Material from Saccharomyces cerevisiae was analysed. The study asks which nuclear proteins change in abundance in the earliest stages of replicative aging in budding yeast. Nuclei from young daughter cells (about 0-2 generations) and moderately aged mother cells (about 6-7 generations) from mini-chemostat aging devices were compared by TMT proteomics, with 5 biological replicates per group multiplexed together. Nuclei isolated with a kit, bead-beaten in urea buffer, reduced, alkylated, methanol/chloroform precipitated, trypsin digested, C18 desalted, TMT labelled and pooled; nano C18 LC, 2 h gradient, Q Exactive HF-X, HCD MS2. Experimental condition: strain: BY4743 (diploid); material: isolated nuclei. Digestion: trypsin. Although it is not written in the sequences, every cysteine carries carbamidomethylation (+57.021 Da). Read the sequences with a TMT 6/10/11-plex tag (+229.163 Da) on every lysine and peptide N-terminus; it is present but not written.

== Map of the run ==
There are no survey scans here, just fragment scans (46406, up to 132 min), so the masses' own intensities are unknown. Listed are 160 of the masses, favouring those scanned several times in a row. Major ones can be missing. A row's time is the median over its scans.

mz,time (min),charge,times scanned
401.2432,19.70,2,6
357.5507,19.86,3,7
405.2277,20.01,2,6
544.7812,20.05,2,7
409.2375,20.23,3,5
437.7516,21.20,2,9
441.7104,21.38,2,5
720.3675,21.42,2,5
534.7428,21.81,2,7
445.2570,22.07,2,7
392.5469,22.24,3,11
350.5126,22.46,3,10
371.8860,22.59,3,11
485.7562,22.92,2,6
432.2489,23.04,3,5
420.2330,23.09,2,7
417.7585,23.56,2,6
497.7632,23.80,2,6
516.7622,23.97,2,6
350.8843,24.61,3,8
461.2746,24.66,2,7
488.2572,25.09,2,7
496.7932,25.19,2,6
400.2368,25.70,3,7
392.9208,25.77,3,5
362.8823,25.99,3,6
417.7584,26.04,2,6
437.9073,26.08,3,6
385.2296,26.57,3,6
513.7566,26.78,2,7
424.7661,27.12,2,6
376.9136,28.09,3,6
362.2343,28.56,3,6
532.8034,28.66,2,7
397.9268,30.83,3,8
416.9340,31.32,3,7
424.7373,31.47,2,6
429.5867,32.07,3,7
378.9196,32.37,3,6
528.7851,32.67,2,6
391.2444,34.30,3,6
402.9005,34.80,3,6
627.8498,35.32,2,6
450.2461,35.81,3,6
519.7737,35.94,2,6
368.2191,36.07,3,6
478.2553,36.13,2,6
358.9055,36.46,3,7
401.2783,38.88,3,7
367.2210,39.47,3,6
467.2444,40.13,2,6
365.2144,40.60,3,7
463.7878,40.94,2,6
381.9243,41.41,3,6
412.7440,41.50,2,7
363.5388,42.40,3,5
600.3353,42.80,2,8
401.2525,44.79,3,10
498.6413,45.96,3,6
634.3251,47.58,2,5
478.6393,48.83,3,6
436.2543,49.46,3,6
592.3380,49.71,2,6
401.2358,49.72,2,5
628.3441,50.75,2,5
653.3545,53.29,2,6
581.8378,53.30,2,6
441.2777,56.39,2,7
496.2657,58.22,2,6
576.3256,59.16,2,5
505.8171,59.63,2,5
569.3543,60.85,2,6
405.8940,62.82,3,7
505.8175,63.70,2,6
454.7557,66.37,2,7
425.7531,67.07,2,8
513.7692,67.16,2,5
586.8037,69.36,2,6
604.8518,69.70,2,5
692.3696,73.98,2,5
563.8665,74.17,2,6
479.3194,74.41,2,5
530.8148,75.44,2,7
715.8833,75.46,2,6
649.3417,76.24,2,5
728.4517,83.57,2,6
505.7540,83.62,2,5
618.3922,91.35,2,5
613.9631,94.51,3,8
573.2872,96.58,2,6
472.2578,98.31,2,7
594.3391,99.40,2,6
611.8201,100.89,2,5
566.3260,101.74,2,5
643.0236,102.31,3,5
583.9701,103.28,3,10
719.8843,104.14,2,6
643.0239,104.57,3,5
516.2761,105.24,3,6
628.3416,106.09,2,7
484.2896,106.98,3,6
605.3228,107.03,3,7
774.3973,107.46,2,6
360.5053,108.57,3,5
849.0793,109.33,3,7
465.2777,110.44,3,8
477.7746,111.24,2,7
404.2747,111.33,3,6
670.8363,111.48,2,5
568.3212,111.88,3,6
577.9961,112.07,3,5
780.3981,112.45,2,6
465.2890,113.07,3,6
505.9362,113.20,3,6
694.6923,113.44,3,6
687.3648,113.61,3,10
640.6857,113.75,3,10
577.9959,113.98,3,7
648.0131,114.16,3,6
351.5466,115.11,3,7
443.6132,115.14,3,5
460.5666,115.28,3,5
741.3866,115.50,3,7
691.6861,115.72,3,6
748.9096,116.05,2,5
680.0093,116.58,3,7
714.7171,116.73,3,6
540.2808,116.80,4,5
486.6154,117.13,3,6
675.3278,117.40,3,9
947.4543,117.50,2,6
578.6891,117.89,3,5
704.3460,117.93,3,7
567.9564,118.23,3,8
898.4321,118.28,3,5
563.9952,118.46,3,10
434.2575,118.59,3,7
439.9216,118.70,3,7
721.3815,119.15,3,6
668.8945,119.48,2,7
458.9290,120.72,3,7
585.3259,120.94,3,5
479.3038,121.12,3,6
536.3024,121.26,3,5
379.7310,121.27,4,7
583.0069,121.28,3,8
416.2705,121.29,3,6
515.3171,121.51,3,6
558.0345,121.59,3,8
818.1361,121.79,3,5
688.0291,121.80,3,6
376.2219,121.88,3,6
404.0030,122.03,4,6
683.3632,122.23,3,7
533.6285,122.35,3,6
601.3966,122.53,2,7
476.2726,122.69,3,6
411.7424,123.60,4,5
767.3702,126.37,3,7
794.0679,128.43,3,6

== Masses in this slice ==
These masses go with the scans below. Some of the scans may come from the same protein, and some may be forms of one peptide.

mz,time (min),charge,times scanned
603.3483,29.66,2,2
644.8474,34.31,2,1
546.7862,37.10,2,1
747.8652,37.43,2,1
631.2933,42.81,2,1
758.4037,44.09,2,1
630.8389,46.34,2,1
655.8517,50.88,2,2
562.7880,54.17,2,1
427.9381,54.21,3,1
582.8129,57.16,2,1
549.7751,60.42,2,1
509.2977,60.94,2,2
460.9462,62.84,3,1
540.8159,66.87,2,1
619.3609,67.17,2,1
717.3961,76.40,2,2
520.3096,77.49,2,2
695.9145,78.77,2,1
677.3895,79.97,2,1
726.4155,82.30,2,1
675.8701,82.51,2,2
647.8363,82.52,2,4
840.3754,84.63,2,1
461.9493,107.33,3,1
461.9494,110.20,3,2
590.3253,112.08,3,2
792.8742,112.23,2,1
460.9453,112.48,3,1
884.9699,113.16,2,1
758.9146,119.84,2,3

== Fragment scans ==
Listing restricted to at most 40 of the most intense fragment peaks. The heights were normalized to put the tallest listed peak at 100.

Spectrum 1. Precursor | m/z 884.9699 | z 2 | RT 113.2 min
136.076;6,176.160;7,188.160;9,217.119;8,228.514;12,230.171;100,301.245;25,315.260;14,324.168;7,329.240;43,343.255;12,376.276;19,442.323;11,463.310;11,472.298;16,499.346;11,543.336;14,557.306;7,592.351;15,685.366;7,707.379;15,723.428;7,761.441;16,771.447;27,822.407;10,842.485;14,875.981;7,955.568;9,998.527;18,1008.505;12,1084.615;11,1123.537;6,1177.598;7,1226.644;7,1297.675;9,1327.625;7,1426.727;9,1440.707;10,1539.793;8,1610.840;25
Annotation: {"cleaved tag": 230.171, "a1": 301.245, "b1": 329.240, "y1": 376.276, "b2": 442.323, "y2": 463.310, "b3": 499.346, "y3": 592.351, "y4": 707.379, "b5": 761.441, "y5": 822.407, "y7": 1008.505, "y8": 1123.537, "b9": 1177.598, "y10": 1327.625, "y11": 1440.707}
Matches:
1. VIGFDSVDDESK	99%
Protein: AMP deaminase (AMD1, P15274)

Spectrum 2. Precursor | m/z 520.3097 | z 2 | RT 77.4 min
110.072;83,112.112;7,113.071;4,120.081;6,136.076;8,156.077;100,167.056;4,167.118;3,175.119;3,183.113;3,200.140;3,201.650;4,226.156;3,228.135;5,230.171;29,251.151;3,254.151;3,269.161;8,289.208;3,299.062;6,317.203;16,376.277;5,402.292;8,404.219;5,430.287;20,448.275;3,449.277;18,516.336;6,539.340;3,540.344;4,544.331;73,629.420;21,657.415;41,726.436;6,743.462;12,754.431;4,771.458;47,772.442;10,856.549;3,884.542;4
Annotation: {"imm. H": 110.072, "y1": 156.077, "internal IN-28": 200.140, "internal IN": 228.135, "cleaved tag": 230.171, "y2-18": 251.151, "y2": 269.161, "a1": 289.208, "b1": 317.203, "a2": 402.292, "b2": 430.287, "a3": 516.336, "b3": 544.331, "a4": 629.420, "b4": 657.415, "a5": 743.462, "b5-17": 754.431, "b5": 771.458, "a6": 856.549, "b6": 884.542}
Matches:
1. SINLNLH	99%
Protein: UPF0674 endoplasmic reticulum membrane protein YNR021W (YNR021W, P53723)

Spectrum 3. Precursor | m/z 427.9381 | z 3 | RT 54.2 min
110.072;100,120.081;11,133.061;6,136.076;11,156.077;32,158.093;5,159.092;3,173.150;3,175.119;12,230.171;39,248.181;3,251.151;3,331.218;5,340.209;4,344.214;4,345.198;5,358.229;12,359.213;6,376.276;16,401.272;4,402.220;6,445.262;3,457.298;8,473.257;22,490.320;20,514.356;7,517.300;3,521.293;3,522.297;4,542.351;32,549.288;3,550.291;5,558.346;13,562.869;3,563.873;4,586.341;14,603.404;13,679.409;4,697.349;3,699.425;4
Annotation: {"imm. H": 110.072, "cleaved tag": 230.171, "internal IH": 251.151, "b4(2+)": 340.209, "b1": 358.229, "y1": 376.276, "a2": 401.272, "b6-17(2+)": 445.262, "y2": 490.320, "a3": 514.356, "b3": 542.351, "y3": 603.404, "b4": 679.409}
Matches:
1. QAIHLNK	98%
Protein: Sideroflexin FSF1 (FSF1, Q12029)

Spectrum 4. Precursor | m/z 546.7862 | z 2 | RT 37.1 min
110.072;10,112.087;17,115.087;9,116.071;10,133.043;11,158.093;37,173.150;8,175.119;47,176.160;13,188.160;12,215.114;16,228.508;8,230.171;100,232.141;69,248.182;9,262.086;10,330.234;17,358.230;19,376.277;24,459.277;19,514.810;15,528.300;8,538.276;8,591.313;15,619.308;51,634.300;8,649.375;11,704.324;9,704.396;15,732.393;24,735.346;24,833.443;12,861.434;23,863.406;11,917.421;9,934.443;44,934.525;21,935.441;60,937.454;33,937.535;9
Annotation: {"imm. R-17": 112.087, "imm. C(cam)": 133.043, "y1-17": 158.093, "y1": 175.119, "y2-17": 215.114, "cleaved tag": 230.171, "y2": 232.141, "internal TC": 262.086, "a1": 330.234, "b1": 358.230, "b2": 459.277, "precursor-17(2+)": 538.276, "a3": 591.313, "b3": 619.308, "y5": 634.300, "a4": 704.396, "b4": 732.393, "y6": 735.346, "a5": 833.443, "b5": 861.434}
Matches:
1. QTCLEGR	99%
Protein: 5'-deoxynucleotidase YGK1 (YGK1, P53144)

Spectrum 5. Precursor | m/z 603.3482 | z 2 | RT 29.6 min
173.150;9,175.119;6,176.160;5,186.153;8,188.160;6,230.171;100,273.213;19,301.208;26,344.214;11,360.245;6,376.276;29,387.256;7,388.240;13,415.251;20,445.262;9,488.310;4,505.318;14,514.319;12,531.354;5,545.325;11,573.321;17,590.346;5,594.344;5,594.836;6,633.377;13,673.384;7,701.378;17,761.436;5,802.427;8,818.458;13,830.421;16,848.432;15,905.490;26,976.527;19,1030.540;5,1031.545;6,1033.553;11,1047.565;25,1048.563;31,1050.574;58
Annotation: {"cleaved tag": 230.171, "a1": 273.213, "b1": 301.208, "a2": 360.245, "y1": 376.276, "b2": 388.240, "b3": 445.262, "y2": 505.318, "a4": 545.325, "b4": 573.321, "precursor-18(2+)": 594.344, "precursor-17(2+)": 594.836, "y3": 633.377, "a5": 673.384, "b5": 701.378, "y4": 761.436, "a6": 802.427, "y5": 818.458, "b6": 830.421, "y6": 905.490}
Matches:
1. ASGQQEK	99%
Protein: UPF0674 endoplasmic reticulum membrane protein YNR021W (YNR021W, P53723)

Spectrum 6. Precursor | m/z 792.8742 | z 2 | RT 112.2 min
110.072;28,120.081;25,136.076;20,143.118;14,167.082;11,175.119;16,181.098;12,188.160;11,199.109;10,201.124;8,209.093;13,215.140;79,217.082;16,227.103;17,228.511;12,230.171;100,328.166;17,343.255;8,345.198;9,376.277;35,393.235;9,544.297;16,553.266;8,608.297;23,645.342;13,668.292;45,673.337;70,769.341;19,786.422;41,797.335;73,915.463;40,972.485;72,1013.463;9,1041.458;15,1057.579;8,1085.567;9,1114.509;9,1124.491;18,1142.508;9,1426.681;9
Annotation: {"imm. F": 120.081, "imm. Y": 136.076, "y2": 215.140, "cleaved tag": 230.171, "b1": 393.235, "y5": 544.297, "b2": 553.266, "b3": 668.292, "a4": 769.341, "b4": 797.335, "a6": 1013.463, "b6": 1041.458, "a7": 1114.509, "b7-18": 1124.491, "b7": 1142.508}
Matches:
1. YCDEPFTVEPV	99%
Protein: Phenylalanine--tRNA ligase beta subunit (FRS1, P15624)

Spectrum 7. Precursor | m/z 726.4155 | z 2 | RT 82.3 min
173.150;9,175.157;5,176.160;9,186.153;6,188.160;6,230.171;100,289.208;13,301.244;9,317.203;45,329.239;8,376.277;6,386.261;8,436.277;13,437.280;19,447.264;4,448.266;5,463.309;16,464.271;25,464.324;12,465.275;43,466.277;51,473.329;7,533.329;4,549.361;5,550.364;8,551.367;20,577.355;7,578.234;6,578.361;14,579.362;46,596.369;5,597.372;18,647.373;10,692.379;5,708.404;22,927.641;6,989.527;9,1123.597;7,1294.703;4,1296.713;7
Annotation: {"cleaved tag": 230.171, "a1": 301.244, "b1": 329.239, "y1": 376.277, "b2": 386.261, "y2": 463.309, "b3": 533.329, "b4": 647.373, "y4": 692.379, "b7": 989.527, "y8": 1123.597}
Matches:
1. VGFNINDSK	90%
Protein: UPF0674 endoplasmic reticulum membrane protein YNR021W (YNR021W, P53723)

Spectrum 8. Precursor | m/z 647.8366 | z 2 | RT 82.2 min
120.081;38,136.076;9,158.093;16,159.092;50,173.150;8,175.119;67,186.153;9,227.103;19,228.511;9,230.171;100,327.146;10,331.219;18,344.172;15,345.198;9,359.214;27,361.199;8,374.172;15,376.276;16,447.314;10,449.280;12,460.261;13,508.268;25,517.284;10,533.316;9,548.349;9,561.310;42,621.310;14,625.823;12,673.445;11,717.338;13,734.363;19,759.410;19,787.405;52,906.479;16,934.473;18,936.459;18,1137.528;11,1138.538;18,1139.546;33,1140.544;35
Annotation: {"imm. F": 120.081, "y1-17": 158.093, "imm. W": 159.092, "y1": 175.119, "internal PE": 227.103, "cleaved tag": 230.171, "a1": 331.219, "y2-17": 344.172, "b1": 359.214, "y2": 361.199, "internal PEF": 374.172, "b2": 460.261, "y3": 508.268, "a3": 533.316, "b3": 561.310, "y5-17": 717.338, "y5": 734.363, "a5": 759.410, "b5": 787.405, "a6": 906.479, "b6": 934.473, "y7": 936.459}
Matches:
1. ETTPEFWR	99%
Protein: Sideroflexin FSF1 (FSF1, Q12029)

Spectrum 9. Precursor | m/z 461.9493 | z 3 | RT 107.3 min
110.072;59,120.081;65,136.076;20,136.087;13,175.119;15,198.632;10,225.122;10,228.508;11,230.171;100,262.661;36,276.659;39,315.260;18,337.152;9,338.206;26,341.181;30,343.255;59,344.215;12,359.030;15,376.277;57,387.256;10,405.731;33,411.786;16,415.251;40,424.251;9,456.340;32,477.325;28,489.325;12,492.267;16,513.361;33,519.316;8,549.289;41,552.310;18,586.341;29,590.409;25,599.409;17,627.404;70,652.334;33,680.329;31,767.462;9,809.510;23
Annotation: {"imm. H": 110.072, "cleaved tag": 230.171, "b3(2+)": 276.659, "b4(2+)": 341.181, "b1": 344.215, "y1": 376.277, "a2": 387.256, "b2": 415.251, "y2": 477.325, "b3": 552.310, "y3": 590.409}
Matches:
1. NAHEILTK	99%
Protein: UPF0674 endoplasmic reticulum membrane protein YNR021W (YNR021W, P53723)

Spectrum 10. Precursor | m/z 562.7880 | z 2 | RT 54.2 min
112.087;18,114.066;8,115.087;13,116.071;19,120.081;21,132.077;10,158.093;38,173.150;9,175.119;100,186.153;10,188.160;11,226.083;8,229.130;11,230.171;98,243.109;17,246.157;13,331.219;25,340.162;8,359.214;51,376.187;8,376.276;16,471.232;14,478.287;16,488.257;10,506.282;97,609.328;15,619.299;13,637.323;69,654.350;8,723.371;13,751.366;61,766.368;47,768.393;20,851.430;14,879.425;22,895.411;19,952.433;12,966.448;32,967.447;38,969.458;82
Annotation: {"imm. R-17": 112.087, "imm. F": 120.081, "y1-17": 158.093, "y1": 175.119, "y2-17": 229.130, "cleaved tag": 230.171, "internal NQ": 243.109, "y2": 246.157, "a1": 331.219, "b1": 359.214, "y4-17": 471.232, "a2": 478.287, "y4": 488.257, "b2": 506.282, "a3": 609.328, "y5": 619.299, "b3": 637.323, "a4": 723.371, "b4": 751.366, "y6": 766.368, "a5": 851.430, "b5": 879.425}
Matches:
1. EFMNQAR	99%
Protein: UPF0674 endoplasmic reticulum membrane protein YNR021W (YNR021W, P53723)

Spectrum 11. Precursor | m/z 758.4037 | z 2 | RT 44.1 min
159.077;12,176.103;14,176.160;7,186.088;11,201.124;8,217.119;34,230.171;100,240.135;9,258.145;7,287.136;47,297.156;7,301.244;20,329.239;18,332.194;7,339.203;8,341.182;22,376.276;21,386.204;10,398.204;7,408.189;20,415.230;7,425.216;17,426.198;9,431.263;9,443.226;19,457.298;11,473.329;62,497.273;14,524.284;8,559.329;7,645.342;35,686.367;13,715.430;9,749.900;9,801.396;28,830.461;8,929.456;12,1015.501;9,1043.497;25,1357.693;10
Annotation: {"cleaved tag": 230.171, "a1": 301.244, "b1": 329.239, "y1": 376.276, "b2": 457.298, "y2": 473.329, "b4": 686.367, "y4": 715.430, "precursor-17(2+)": 749.900, "b5": 801.396, "y5": 830.461, "b6": 929.456, "a7": 1015.501, "b7": 1043.497}
Matches:
1. VQNDDQNPK	90%
Protein: AMP deaminase (AMD1, P15274)

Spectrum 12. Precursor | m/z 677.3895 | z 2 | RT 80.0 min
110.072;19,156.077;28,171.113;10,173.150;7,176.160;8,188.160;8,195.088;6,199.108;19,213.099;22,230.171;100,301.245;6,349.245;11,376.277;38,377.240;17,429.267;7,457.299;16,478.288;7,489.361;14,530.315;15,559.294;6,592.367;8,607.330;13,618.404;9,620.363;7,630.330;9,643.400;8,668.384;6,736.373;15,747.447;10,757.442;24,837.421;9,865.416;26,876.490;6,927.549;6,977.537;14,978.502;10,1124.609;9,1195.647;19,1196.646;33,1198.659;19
Annotation: {"cleaved tag": 230.171, "a1": 349.245, "y1": 376.277, "b1": 377.240, "b2": 478.288, "y2": 489.361, "b3": 607.330, "y3": 618.404, "precursor-18(2+)": 668.384, "b4": 736.373, "y4": 747.447, "a5": 837.421, "b5": 865.416, "y5": 876.490, "y6": 977.537, "b6": 978.502}
Matches:
1. FTEEEIK	85%
2. FTEEELK	15%
The sequence fits with Ile and with Leu.
Protein: Protein PBDC1 homolog (YPL225W, Q08971) (or a close relative)

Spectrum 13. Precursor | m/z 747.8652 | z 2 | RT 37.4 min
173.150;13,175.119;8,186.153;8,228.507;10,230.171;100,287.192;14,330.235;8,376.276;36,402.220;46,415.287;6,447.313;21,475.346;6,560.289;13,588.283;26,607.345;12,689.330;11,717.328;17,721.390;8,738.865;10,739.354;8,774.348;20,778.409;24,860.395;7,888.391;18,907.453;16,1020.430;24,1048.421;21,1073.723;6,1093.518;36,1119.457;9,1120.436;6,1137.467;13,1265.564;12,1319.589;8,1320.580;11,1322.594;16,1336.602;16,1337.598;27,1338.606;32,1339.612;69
Annotation: {"cleaved tag": 230.171, "b1": 287.192, "y1": 376.276, "b2": 402.220, "y2": 447.313, "a4": 560.289, "b4": 588.283, "y3": 607.345, "a5": 689.330, "b5": 717.328, "y4": 721.390, "precursor-18(2+)": 738.865, "precursor-17(2+)": 739.354, "b6": 774.348, "y5": 778.409, "a7": 860.395, "b7": 888.391, "y6": 907.453, "a8": 1020.430, "b8": 1048.421, "y8": 1093.518, "b9": 1119.457}
Matches:
1. GDGEEGNCAK	99%
Protein: Ammonia transport outward protein 3 (ATO3, Q12359)

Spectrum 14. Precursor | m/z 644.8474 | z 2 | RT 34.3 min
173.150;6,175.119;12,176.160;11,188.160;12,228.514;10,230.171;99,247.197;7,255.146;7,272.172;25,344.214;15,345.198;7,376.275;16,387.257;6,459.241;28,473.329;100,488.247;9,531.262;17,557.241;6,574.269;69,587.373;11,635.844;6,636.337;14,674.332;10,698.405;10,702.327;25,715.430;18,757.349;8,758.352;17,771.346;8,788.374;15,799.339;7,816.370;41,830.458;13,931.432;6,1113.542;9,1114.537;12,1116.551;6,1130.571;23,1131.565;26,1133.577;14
Against scan 11, this peptide measures about 227.11 Da lighter. Shared peaks include scan 11's y1, y2, y4 and y5. Moved by the same mass: scan 11's b6 to 702.327 (b4 here), b7 to 816.370 (b5 here).
Annotation: {"cleaved tag": 230.171, "b1": 344.214, "y1": 376.275, "b2": 459.241, "y2": 473.329, "b3-17": 557.241, "b3": 574.269, "y3": 587.373, "precursor-18(2+)": 635.844, "precursor-17(2+)": 636.337, "a4": 674.332, "y4-17": 698.405, "b4": 702.327, "y4": 715.430, "a5": 788.374, "b5-17": 799.339, "b5": 816.370, "y5": 830.458}
Matches:
1. NDDQNPK	99%
Protein: AMP deaminase (AMD1, P15274)

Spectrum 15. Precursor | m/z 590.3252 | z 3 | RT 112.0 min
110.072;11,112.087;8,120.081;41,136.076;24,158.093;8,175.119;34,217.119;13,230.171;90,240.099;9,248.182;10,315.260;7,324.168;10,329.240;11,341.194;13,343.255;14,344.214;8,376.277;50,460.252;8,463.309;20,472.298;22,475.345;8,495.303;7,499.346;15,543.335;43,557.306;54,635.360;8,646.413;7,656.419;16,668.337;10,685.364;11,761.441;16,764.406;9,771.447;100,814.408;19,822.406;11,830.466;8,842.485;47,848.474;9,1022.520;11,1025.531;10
Same neutral mass as scan 1, in a different charge state. The peaks in common include that scan's b1, b3, b5, y1, y2 and y5.
Annotation: {"imm. F": 120.081, "cleaved tag": 230.171, "b1": 329.240, "y1": 376.277, "y2": 463.309, "b3": 499.346, "b4": 646.413, "b5": 761.441, "y5": 822.406, "b6-18": 830.466, "b6": 848.474}
Matches:
1. VIGFDSVDDESK	90%
Protein: AMP deaminase (AMD1, P15274)

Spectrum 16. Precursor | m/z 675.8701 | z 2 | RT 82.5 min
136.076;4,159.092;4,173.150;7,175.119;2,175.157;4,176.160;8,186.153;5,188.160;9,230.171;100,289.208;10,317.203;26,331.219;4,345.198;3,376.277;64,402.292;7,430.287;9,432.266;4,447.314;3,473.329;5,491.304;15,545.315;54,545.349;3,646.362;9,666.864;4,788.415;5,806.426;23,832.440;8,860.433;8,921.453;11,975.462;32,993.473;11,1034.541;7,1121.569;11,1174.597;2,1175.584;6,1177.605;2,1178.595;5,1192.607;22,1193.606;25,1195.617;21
Annotation: {"imm. W": 159.092, "cleaved tag": 230.171, "a1": 289.208, "b1": 317.203, "y1": 376.277, "a2": 402.292, "b2": 430.287, "y2": 491.304, "b3": 545.315, "precursor-18(2+)": 666.864, "y4-18": 788.415, "y4": 806.426, "a5": 832.440, "b5": 860.433, "y5": 921.453, "b6": 975.462, "y6": 1034.541}
Matches:
1. SLDEWDK	98%
Protein: AMP deaminase (AMD1, P15274)

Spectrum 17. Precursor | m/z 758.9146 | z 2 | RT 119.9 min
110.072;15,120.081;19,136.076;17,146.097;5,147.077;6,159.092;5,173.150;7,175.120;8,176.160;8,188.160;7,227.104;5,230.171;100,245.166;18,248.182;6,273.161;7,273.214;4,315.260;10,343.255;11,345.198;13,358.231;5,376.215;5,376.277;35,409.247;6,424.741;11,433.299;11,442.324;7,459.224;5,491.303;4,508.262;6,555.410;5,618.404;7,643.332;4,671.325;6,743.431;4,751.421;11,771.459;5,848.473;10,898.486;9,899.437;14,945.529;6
Annotation: {"imm. Y": 136.076, "cleaved tag": 230.171, "b1": 345.198, "y1": 376.277, "b2": 508.262, "y3": 618.404, "a3": 643.332, "b3": 671.325, "b5": 899.437}
Matches:
1. DYYLDLEK	99%
Protein: AMP deaminase (AMD1, P15274)

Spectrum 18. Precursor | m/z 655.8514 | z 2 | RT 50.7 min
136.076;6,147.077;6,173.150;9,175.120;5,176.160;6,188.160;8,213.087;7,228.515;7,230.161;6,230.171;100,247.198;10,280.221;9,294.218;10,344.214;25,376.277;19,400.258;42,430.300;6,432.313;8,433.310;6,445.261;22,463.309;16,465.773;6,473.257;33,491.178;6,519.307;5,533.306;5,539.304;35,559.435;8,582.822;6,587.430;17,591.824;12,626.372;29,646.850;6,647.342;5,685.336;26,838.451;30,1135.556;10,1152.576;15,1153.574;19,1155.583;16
Annotation: {"imm. Y": 136.076, "cleaved tag": 230.171, "b1": 344.214, "y1": 376.277, "a2": 445.261, "y2": 463.309, "b2": 473.257, "y3": 626.372, "precursor-18(2+)": 646.850, "precursor-17(2+)": 647.342, "b4": 685.336, "y5": 838.451}
Matches:
1. NEPDYSK	75%
Protein: Cell division control protein 53 (CDC53, Q12018), if the peptide is right

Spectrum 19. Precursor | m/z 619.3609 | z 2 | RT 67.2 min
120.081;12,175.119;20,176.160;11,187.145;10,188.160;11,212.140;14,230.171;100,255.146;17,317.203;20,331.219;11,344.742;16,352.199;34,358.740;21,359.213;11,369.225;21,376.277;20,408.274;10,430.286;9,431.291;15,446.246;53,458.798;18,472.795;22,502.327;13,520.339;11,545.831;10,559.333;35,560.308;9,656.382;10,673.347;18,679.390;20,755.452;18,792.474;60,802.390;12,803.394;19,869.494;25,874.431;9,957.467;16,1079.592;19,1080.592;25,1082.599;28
Annotation: {"y1": 175.119, "cleaved tag": 230.171, "y2-17": 255.146, "b1": 331.219, "y3-17": 352.199, "y3": 369.225, "b2": 446.246, "b3": 559.333, "b4": 656.382, "y6": 679.390, "b5": 755.452, "y7": 792.474, "b6": 869.494}
Matches:
1. TDLPVNPPR	99%
Protein: UPF0674 endoplasmic reticulum membrane protein YNR021W (YNR021W, P53723)

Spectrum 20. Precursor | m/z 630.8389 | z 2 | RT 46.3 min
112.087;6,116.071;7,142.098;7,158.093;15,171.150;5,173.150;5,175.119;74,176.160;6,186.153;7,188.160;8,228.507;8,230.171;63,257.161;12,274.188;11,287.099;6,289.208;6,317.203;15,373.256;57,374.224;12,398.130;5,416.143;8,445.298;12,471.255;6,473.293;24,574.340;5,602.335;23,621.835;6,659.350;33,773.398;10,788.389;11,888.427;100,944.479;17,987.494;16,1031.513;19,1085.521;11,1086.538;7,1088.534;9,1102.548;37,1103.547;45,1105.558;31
Annotation: {"imm. R-17": 112.087, "y1-17": 158.093, "y1": 175.119, "cleaved tag": 230.171, "y2-17": 257.161, "y2": 274.188, "internal GND": 287.099, "a1": 289.208, "b1": 317.203, "y3": 373.256, "b2": 374.224, "internal EGND": 416.143, "a3": 445.298, "y4-17": 471.255, "b3": 473.293, "a4": 574.340, "b4": 602.335, "precursor-18(2+)": 621.835, "b5": 659.350, "b6": 773.398, "y7": 788.389, "b7": 888.427, "y9": 944.479, "b8": 987.494}
Matches:
1. SGVEGNDVVR	99%
Protein: AMP deaminase (AMD1, P15274)

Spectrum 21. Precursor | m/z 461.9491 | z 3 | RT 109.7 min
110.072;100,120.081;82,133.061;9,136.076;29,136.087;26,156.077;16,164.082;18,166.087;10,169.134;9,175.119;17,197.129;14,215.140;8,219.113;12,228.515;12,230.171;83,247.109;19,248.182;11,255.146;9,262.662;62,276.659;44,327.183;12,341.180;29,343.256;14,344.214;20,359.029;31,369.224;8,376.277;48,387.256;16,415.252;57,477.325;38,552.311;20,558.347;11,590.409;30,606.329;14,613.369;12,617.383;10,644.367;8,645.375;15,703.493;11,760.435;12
The same precursor as scan 9, but 2 min later. Shared peaks include scan 9's b1, b2, b3, b3(2+), b4(2+), y1, y2 and y3.
Annotation: {"imm. H": 110.072, "internal LT-18": 197.129, "internal LT": 215.140, "cleaved tag": 230.171, "b3(2+)": 276.659, "b4(2+)": 341.180, "b1": 344.214, "y1": 376.277, "a2": 387.256, "b2": 415.252, "y2": 477.325, "b3": 552.311, "y3": 590.409, "y4": 703.493}
Matches:
1. NAHEILTK	99%
Protein: UPF0674 endoplasmic reticulum membrane protein YNR021W (YNR021W, P53723)

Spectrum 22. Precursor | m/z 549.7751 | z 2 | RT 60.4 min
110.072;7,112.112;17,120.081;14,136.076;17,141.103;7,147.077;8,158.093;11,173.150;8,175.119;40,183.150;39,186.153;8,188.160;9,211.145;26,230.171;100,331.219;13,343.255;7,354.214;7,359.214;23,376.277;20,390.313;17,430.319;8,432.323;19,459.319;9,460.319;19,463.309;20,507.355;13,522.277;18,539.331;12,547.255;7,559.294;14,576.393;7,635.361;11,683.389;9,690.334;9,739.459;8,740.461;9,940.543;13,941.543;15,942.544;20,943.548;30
Annotation: {"imm. F": 120.081, "y1-17": 158.093, "y1": 175.119, "cleaved tag": 230.171, "a1": 331.219, "b1": 359.214, "b3": 559.294, "b4": 690.334}
Matches:
1. EAEMFSR	40%
Protein: HAT1-interacting factor 1 (HIF1, Q12373), if the peptide is right

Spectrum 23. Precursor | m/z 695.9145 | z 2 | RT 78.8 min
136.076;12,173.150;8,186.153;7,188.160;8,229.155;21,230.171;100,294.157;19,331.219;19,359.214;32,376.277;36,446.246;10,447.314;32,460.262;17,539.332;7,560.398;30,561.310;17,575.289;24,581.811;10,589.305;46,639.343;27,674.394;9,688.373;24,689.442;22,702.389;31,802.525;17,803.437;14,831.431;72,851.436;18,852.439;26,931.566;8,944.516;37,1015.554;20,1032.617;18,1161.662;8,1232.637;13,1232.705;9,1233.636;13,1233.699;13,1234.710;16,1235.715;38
Annotation: {"cleaved tag": 230.171, "a1": 331.219, "b1": 359.214, "y1": 376.277, "y2": 447.314, "b2": 460.262, "y3": 560.398, "a3": 561.310, "b3": 589.305, "a4": 674.394, "y4": 689.442, "b4": 702.389, "y5": 802.525, "a5": 803.437, "b5": 831.431, "y6": 931.566, "b6": 944.516, "b7": 1015.554, "y7": 1032.617}
Matches:
1. ETELELAK	99%
Protein: UPF0674 endoplasmic reticulum membrane protein YNR021W (YNR021W, P53723)

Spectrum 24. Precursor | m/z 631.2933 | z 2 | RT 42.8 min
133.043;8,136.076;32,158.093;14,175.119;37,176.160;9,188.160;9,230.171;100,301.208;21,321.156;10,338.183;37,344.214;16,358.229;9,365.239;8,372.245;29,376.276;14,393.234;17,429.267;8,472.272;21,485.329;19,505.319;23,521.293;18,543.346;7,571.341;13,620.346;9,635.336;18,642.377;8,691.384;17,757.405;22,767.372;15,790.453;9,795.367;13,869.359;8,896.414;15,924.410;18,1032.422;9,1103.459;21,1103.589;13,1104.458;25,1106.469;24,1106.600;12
Annotation: {"imm. C(cam)": 133.043, "imm. Y": 136.076, "y1-17": 158.093, "y1": 175.119, "cleaved tag": 230.171, "y2-17": 321.156, "y2": 338.183, "a1": 365.239, "b1": 393.234, "b2": 521.293, "b3": 635.336, "a4": 767.372, "b4": 795.367, "y6": 869.359, "a5": 896.414, "b5": 924.410}
Matches:
1. YQNCEYR	90%
Protein: AMP deaminase (AMD1, P15274)

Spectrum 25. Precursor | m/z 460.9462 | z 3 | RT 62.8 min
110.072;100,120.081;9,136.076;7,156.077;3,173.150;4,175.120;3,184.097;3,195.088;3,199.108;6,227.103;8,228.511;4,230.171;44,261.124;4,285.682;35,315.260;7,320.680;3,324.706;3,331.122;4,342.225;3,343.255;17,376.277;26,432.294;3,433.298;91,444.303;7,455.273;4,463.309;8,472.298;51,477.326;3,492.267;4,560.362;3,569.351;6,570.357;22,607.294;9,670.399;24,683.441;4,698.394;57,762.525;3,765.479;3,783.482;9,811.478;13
Annotation: {"imm. H": 110.072, "internal HG": 195.088, "internal EP-28": 199.108, "internal EP": 227.103, "cleaved tag": 230.171, "y3(2+)": 285.682, "a1": 315.260, "y4(2+)": 342.225, "b1": 343.255, "y1": 376.277, "y2": 433.298, "a2": 444.303, "y6(2+)": 455.273, "b2": 472.298, "b3": 569.351, "y3": 570.357, "a4": 670.399, "y4": 683.441, "b4": 698.394, "a5": 783.482, "b5": 811.478}
Matches:
1. LEPELHGK	99%
Protein: Sideroflexin FSF1 (FSF1, Q12029)

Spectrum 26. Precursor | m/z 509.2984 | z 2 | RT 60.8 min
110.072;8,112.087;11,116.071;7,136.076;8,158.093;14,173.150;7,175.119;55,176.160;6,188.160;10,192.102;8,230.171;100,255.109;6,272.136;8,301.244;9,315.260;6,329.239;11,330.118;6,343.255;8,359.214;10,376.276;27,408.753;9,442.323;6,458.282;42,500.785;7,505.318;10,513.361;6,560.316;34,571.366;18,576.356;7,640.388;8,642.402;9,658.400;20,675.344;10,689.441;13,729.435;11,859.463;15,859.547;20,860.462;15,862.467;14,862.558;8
Annotation: {"imm. R-17": 112.087, "y1-17": 158.093, "y1": 175.119, "cleaved tag": 230.171, "y2-17": 272.136, "a1": 315.260, "b1": 343.255, "b2": 458.282, "precursor-17(2+)": 500.785, "y5": 560.316, "b3": 571.366, "b4-18": 640.388, "b4": 658.400, "y6": 675.344, "b5": 729.435}
Matches:
1. LDISANR	98%
Protein: Phenylalanine--tRNA ligase beta subunit (FRS1, P15624)

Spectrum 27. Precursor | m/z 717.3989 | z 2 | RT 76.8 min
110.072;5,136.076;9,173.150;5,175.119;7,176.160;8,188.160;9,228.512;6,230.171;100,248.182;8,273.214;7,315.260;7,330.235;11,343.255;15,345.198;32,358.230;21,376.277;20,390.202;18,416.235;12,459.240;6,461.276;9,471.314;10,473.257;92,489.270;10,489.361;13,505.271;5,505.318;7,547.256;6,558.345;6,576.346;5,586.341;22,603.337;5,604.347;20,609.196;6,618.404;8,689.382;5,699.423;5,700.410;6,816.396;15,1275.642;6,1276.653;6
Annotation: {"cleaved tag": 230.171, "b1": 345.198, "y1": 376.277, "b2": 459.240, "y2": 505.318, "y3": 618.404, "b5": 816.396}
Matches:
1. DNLEDIEK	99%
Protein: Protein PBDC1 homolog (YPL225W, Q08971)

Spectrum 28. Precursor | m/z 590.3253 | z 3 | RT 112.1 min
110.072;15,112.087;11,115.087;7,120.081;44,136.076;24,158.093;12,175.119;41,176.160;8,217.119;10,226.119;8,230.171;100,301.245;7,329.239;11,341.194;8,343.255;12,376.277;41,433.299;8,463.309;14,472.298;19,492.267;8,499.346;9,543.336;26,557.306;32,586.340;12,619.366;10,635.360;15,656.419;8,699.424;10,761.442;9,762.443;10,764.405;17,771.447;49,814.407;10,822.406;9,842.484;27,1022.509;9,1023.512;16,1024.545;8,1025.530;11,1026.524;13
The same precursor as scan 15 and at about the same time. Shared peaks include that scan's b1, b3, b5, y1, y2 and y5.
Annotation: {"imm. F": 120.081, "cleaved tag": 230.171, "a1": 301.245, "b1": 329.239, "y1": 376.277, "y2": 463.309, "b3": 499.346, "b5": 761.442, "y5": 822.406}
Matches:
1. VIGFDSVDDESK	90%
Protein: AMP deaminase (AMD1, P15274)

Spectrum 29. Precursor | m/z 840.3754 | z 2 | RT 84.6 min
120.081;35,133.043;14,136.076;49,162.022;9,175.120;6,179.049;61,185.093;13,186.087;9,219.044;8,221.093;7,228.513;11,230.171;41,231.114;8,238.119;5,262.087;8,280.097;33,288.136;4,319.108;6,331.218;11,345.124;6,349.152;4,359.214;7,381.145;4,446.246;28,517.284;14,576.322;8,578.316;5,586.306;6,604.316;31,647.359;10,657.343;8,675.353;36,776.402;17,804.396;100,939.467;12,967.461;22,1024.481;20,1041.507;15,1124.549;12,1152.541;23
Annotation: {"imm. F": 120.081, "imm. C(cam)": 133.043, "imm. Y": 136.076, "y1": 179.049, "internal GQ": 186.087, "internal YG": 221.093, "cleaved tag": 230.171, "y2-18": 262.087, "y2": 280.097, "b1": 331.218, "internal YGQ": 349.152, "y3": 381.145, "b2": 446.246, "b3": 517.284, "a4": 576.322, "b4-18": 586.306, "b4": 604.316, "a5": 647.359, "b5-18": 657.343, "b5": 675.353, "a6": 776.402, "b6": 804.396, "a7": 939.467, "b7": 967.461, "b8": 1024.481, "a9": 1124.549, "b9": 1152.541}
Matches:
1. TDASAEYGQFTTC	99%
Protein: Protein PBDC1 homolog (YPL225W, Q08971)

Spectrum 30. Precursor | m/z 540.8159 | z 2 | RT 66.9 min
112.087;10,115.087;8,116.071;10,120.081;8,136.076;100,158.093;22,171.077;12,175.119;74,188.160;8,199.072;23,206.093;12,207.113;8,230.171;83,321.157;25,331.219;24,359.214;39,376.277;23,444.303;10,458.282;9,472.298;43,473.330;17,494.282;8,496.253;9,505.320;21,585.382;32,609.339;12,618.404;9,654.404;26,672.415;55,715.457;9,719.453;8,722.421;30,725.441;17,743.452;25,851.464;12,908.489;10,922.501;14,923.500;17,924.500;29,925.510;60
Annotation: {"imm. R-17": 112.087, "imm. Y": 136.076, "y1-17": 158.093, "y1": 175.119, "cleaved tag": 230.171, "y2-17": 321.157, "a1": 331.219, "b1": 359.214, "a2": 444.303, "b2": 472.298, "y4": 496.253, "b3": 585.382, "y5": 609.339, "b4-18": 654.404, "b4": 672.415, "a5": 715.457, "y6": 722.421, "b5-18": 725.441, "b5": 743.452}
Matches:
1. EIISAYR	99%
Protein: Sideroflexin FSF1 (FSF1, Q12029)

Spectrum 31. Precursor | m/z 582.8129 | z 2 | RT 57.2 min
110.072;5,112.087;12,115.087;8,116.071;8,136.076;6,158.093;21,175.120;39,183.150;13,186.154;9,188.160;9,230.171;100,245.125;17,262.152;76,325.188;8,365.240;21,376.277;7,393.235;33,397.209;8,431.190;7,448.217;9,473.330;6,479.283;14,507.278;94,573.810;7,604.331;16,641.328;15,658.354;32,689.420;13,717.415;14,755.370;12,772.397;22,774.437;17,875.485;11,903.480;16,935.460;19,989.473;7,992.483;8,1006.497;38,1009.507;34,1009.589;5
Annotation: {"imm. R-17": 112.087, "imm. Y": 136.076, "y1-17": 158.093, "y1": 175.120, "cleaved tag": 230.171, "y2-17": 245.125, "y2": 262.152, "internal NPI": 325.188, "a1": 365.240, "b1": 393.235, "internal PIGE": 397.209, "y4-17": 431.190, "y4": 448.217, "a2": 479.283, "b2": 507.278, "precursor-18(2+)": 573.810, "b3": 604.331, "y6-17": 641.328, "y6": 658.354, "a4": 689.420, "b4": 717.415, "y7-17": 755.370, "y7": 772.397, "b5": 774.437, "a6": 875.485, "b6": 903.480}
Matches:
1. YNPIGESR	99%
Protein: AMP deaminase (AMD1, P15274)

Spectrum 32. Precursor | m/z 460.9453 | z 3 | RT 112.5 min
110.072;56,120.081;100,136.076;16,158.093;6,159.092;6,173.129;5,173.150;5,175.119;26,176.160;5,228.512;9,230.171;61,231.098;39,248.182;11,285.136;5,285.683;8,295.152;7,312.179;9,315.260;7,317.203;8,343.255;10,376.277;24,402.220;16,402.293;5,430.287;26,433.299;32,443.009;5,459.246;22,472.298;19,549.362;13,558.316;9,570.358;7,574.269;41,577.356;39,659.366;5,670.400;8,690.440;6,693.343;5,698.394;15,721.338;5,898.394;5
Same precursor as scan 25, but 50 min later. Recurring here: that scan's b1, b2, b4, y1, y2, y3 and y3(2+).
Annotation: {"imm. H": 110.072, "cleaved tag": 230.171, "y3(2+)": 285.683, "a1": 315.260, "b1": 343.255, "y1": 376.277, "y2": 433.299, "b2": 472.298, "y3": 570.358, "a4": 670.400, "b4": 698.394}
Matches:
1. LEPELHGK	99%
Protein: Sideroflexin FSF1 (FSF1, Q12029)

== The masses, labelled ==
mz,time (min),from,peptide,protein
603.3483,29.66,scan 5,ASGQQEK,YNR021W
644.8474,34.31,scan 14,NDDQNPK,AMD1
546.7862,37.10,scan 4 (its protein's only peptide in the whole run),QTCLEGR,YGK1 (rests on one peptide)
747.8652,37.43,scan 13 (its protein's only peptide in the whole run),GDGEEGNCAK,ATO3 (rests on one peptide)
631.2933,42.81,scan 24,YQNCEYR,AMD1
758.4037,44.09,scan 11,VQNDDQNPK,AMD1
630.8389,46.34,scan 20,SGVEGNDVVR,AMD1
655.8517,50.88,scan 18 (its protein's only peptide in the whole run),NEPDYSK (uncertain),"CDC53, if the peptide is right (rests on one peptide)"
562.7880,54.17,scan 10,EFMNQAR,YNR021W
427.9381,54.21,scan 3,QAIHLNK,FSF1
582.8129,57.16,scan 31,YNPIGESR,AMD1
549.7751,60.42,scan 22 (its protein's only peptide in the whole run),EAEMFSR (only a guess),"HIF1, if the peptide is right (rests on one peptide)"
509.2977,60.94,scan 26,LDISANR,FRS1
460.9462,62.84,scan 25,LEPELHGK,FSF1
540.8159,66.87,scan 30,EIISAYR,FSF1
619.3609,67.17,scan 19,TDLPVNPPR,YNR021W
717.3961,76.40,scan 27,DNLEDIEK,YPL225W
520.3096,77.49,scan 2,SINLNLH,YNR021W
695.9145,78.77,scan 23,ETELELAK,YNR021W
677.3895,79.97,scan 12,FTEEEIK,YPL225W (or a close relative)
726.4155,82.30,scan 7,VGFNINDSK,YNR021W
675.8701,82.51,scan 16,SLDEWDK,AMD1
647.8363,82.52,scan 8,ETTPEFWR,FSF1
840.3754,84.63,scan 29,TDASAEYGQFTTC,YPL225W
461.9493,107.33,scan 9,NAHEILTK,YNR021W
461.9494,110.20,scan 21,NAHEILTK,YNR021W
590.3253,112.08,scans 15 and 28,VIGFDSVDDESK,AMD1
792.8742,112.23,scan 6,YCDEPFTVEPV,FRS1
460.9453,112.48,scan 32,LEPELHGK,FSF1
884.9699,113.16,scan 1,VIGFDSVDDESK,AMD1
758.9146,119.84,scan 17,DYYLDLEK,AMD1

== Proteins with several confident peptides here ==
- Scans 1, 11, 14, 15, 16, 17, 20, 24, 28 and 31: 8 peptides of AMP deaminase (AMD1, P15274). These scans cover residues 211-219, 298-305, 438-445, 478-484, 491-497, 565-576 and 766-775 of its 810 residues.
- Scans 2, 5, 7, 9, 10, 19, 21 and 23: 7 peptides of UPF0674 endoplasmic reticulum membrane protein YNR021W (YNR021W, P53723). These scans cover residues 93-101, 124-130, 183-190, 201-207, 264-272, 353-360 and 376-382 of its 404 residues.
- Scans 3, 8, 25, 30 and 32: 4 peptides of Sideroflexin FSF1 (FSF1, Q12029). These scans cover residues 49-55, 61-68 and 296-310 of its 327 residues.
- Scans 6 and 26: 2 peptides of Phenylalanine--tRNA ligase beta subunit (FRS1, P15624). These scans cover residues 54-60 and 266-276 of its 595 residues.
- Scans 12, 27 and 29: 3 peptides of Protein PBDC1 homolog (YPL225W, Q08971). These scans cover residues 10-17, 71-77 and 107-119 of its 146 residues. 1 of the peptides could also come from a close relative.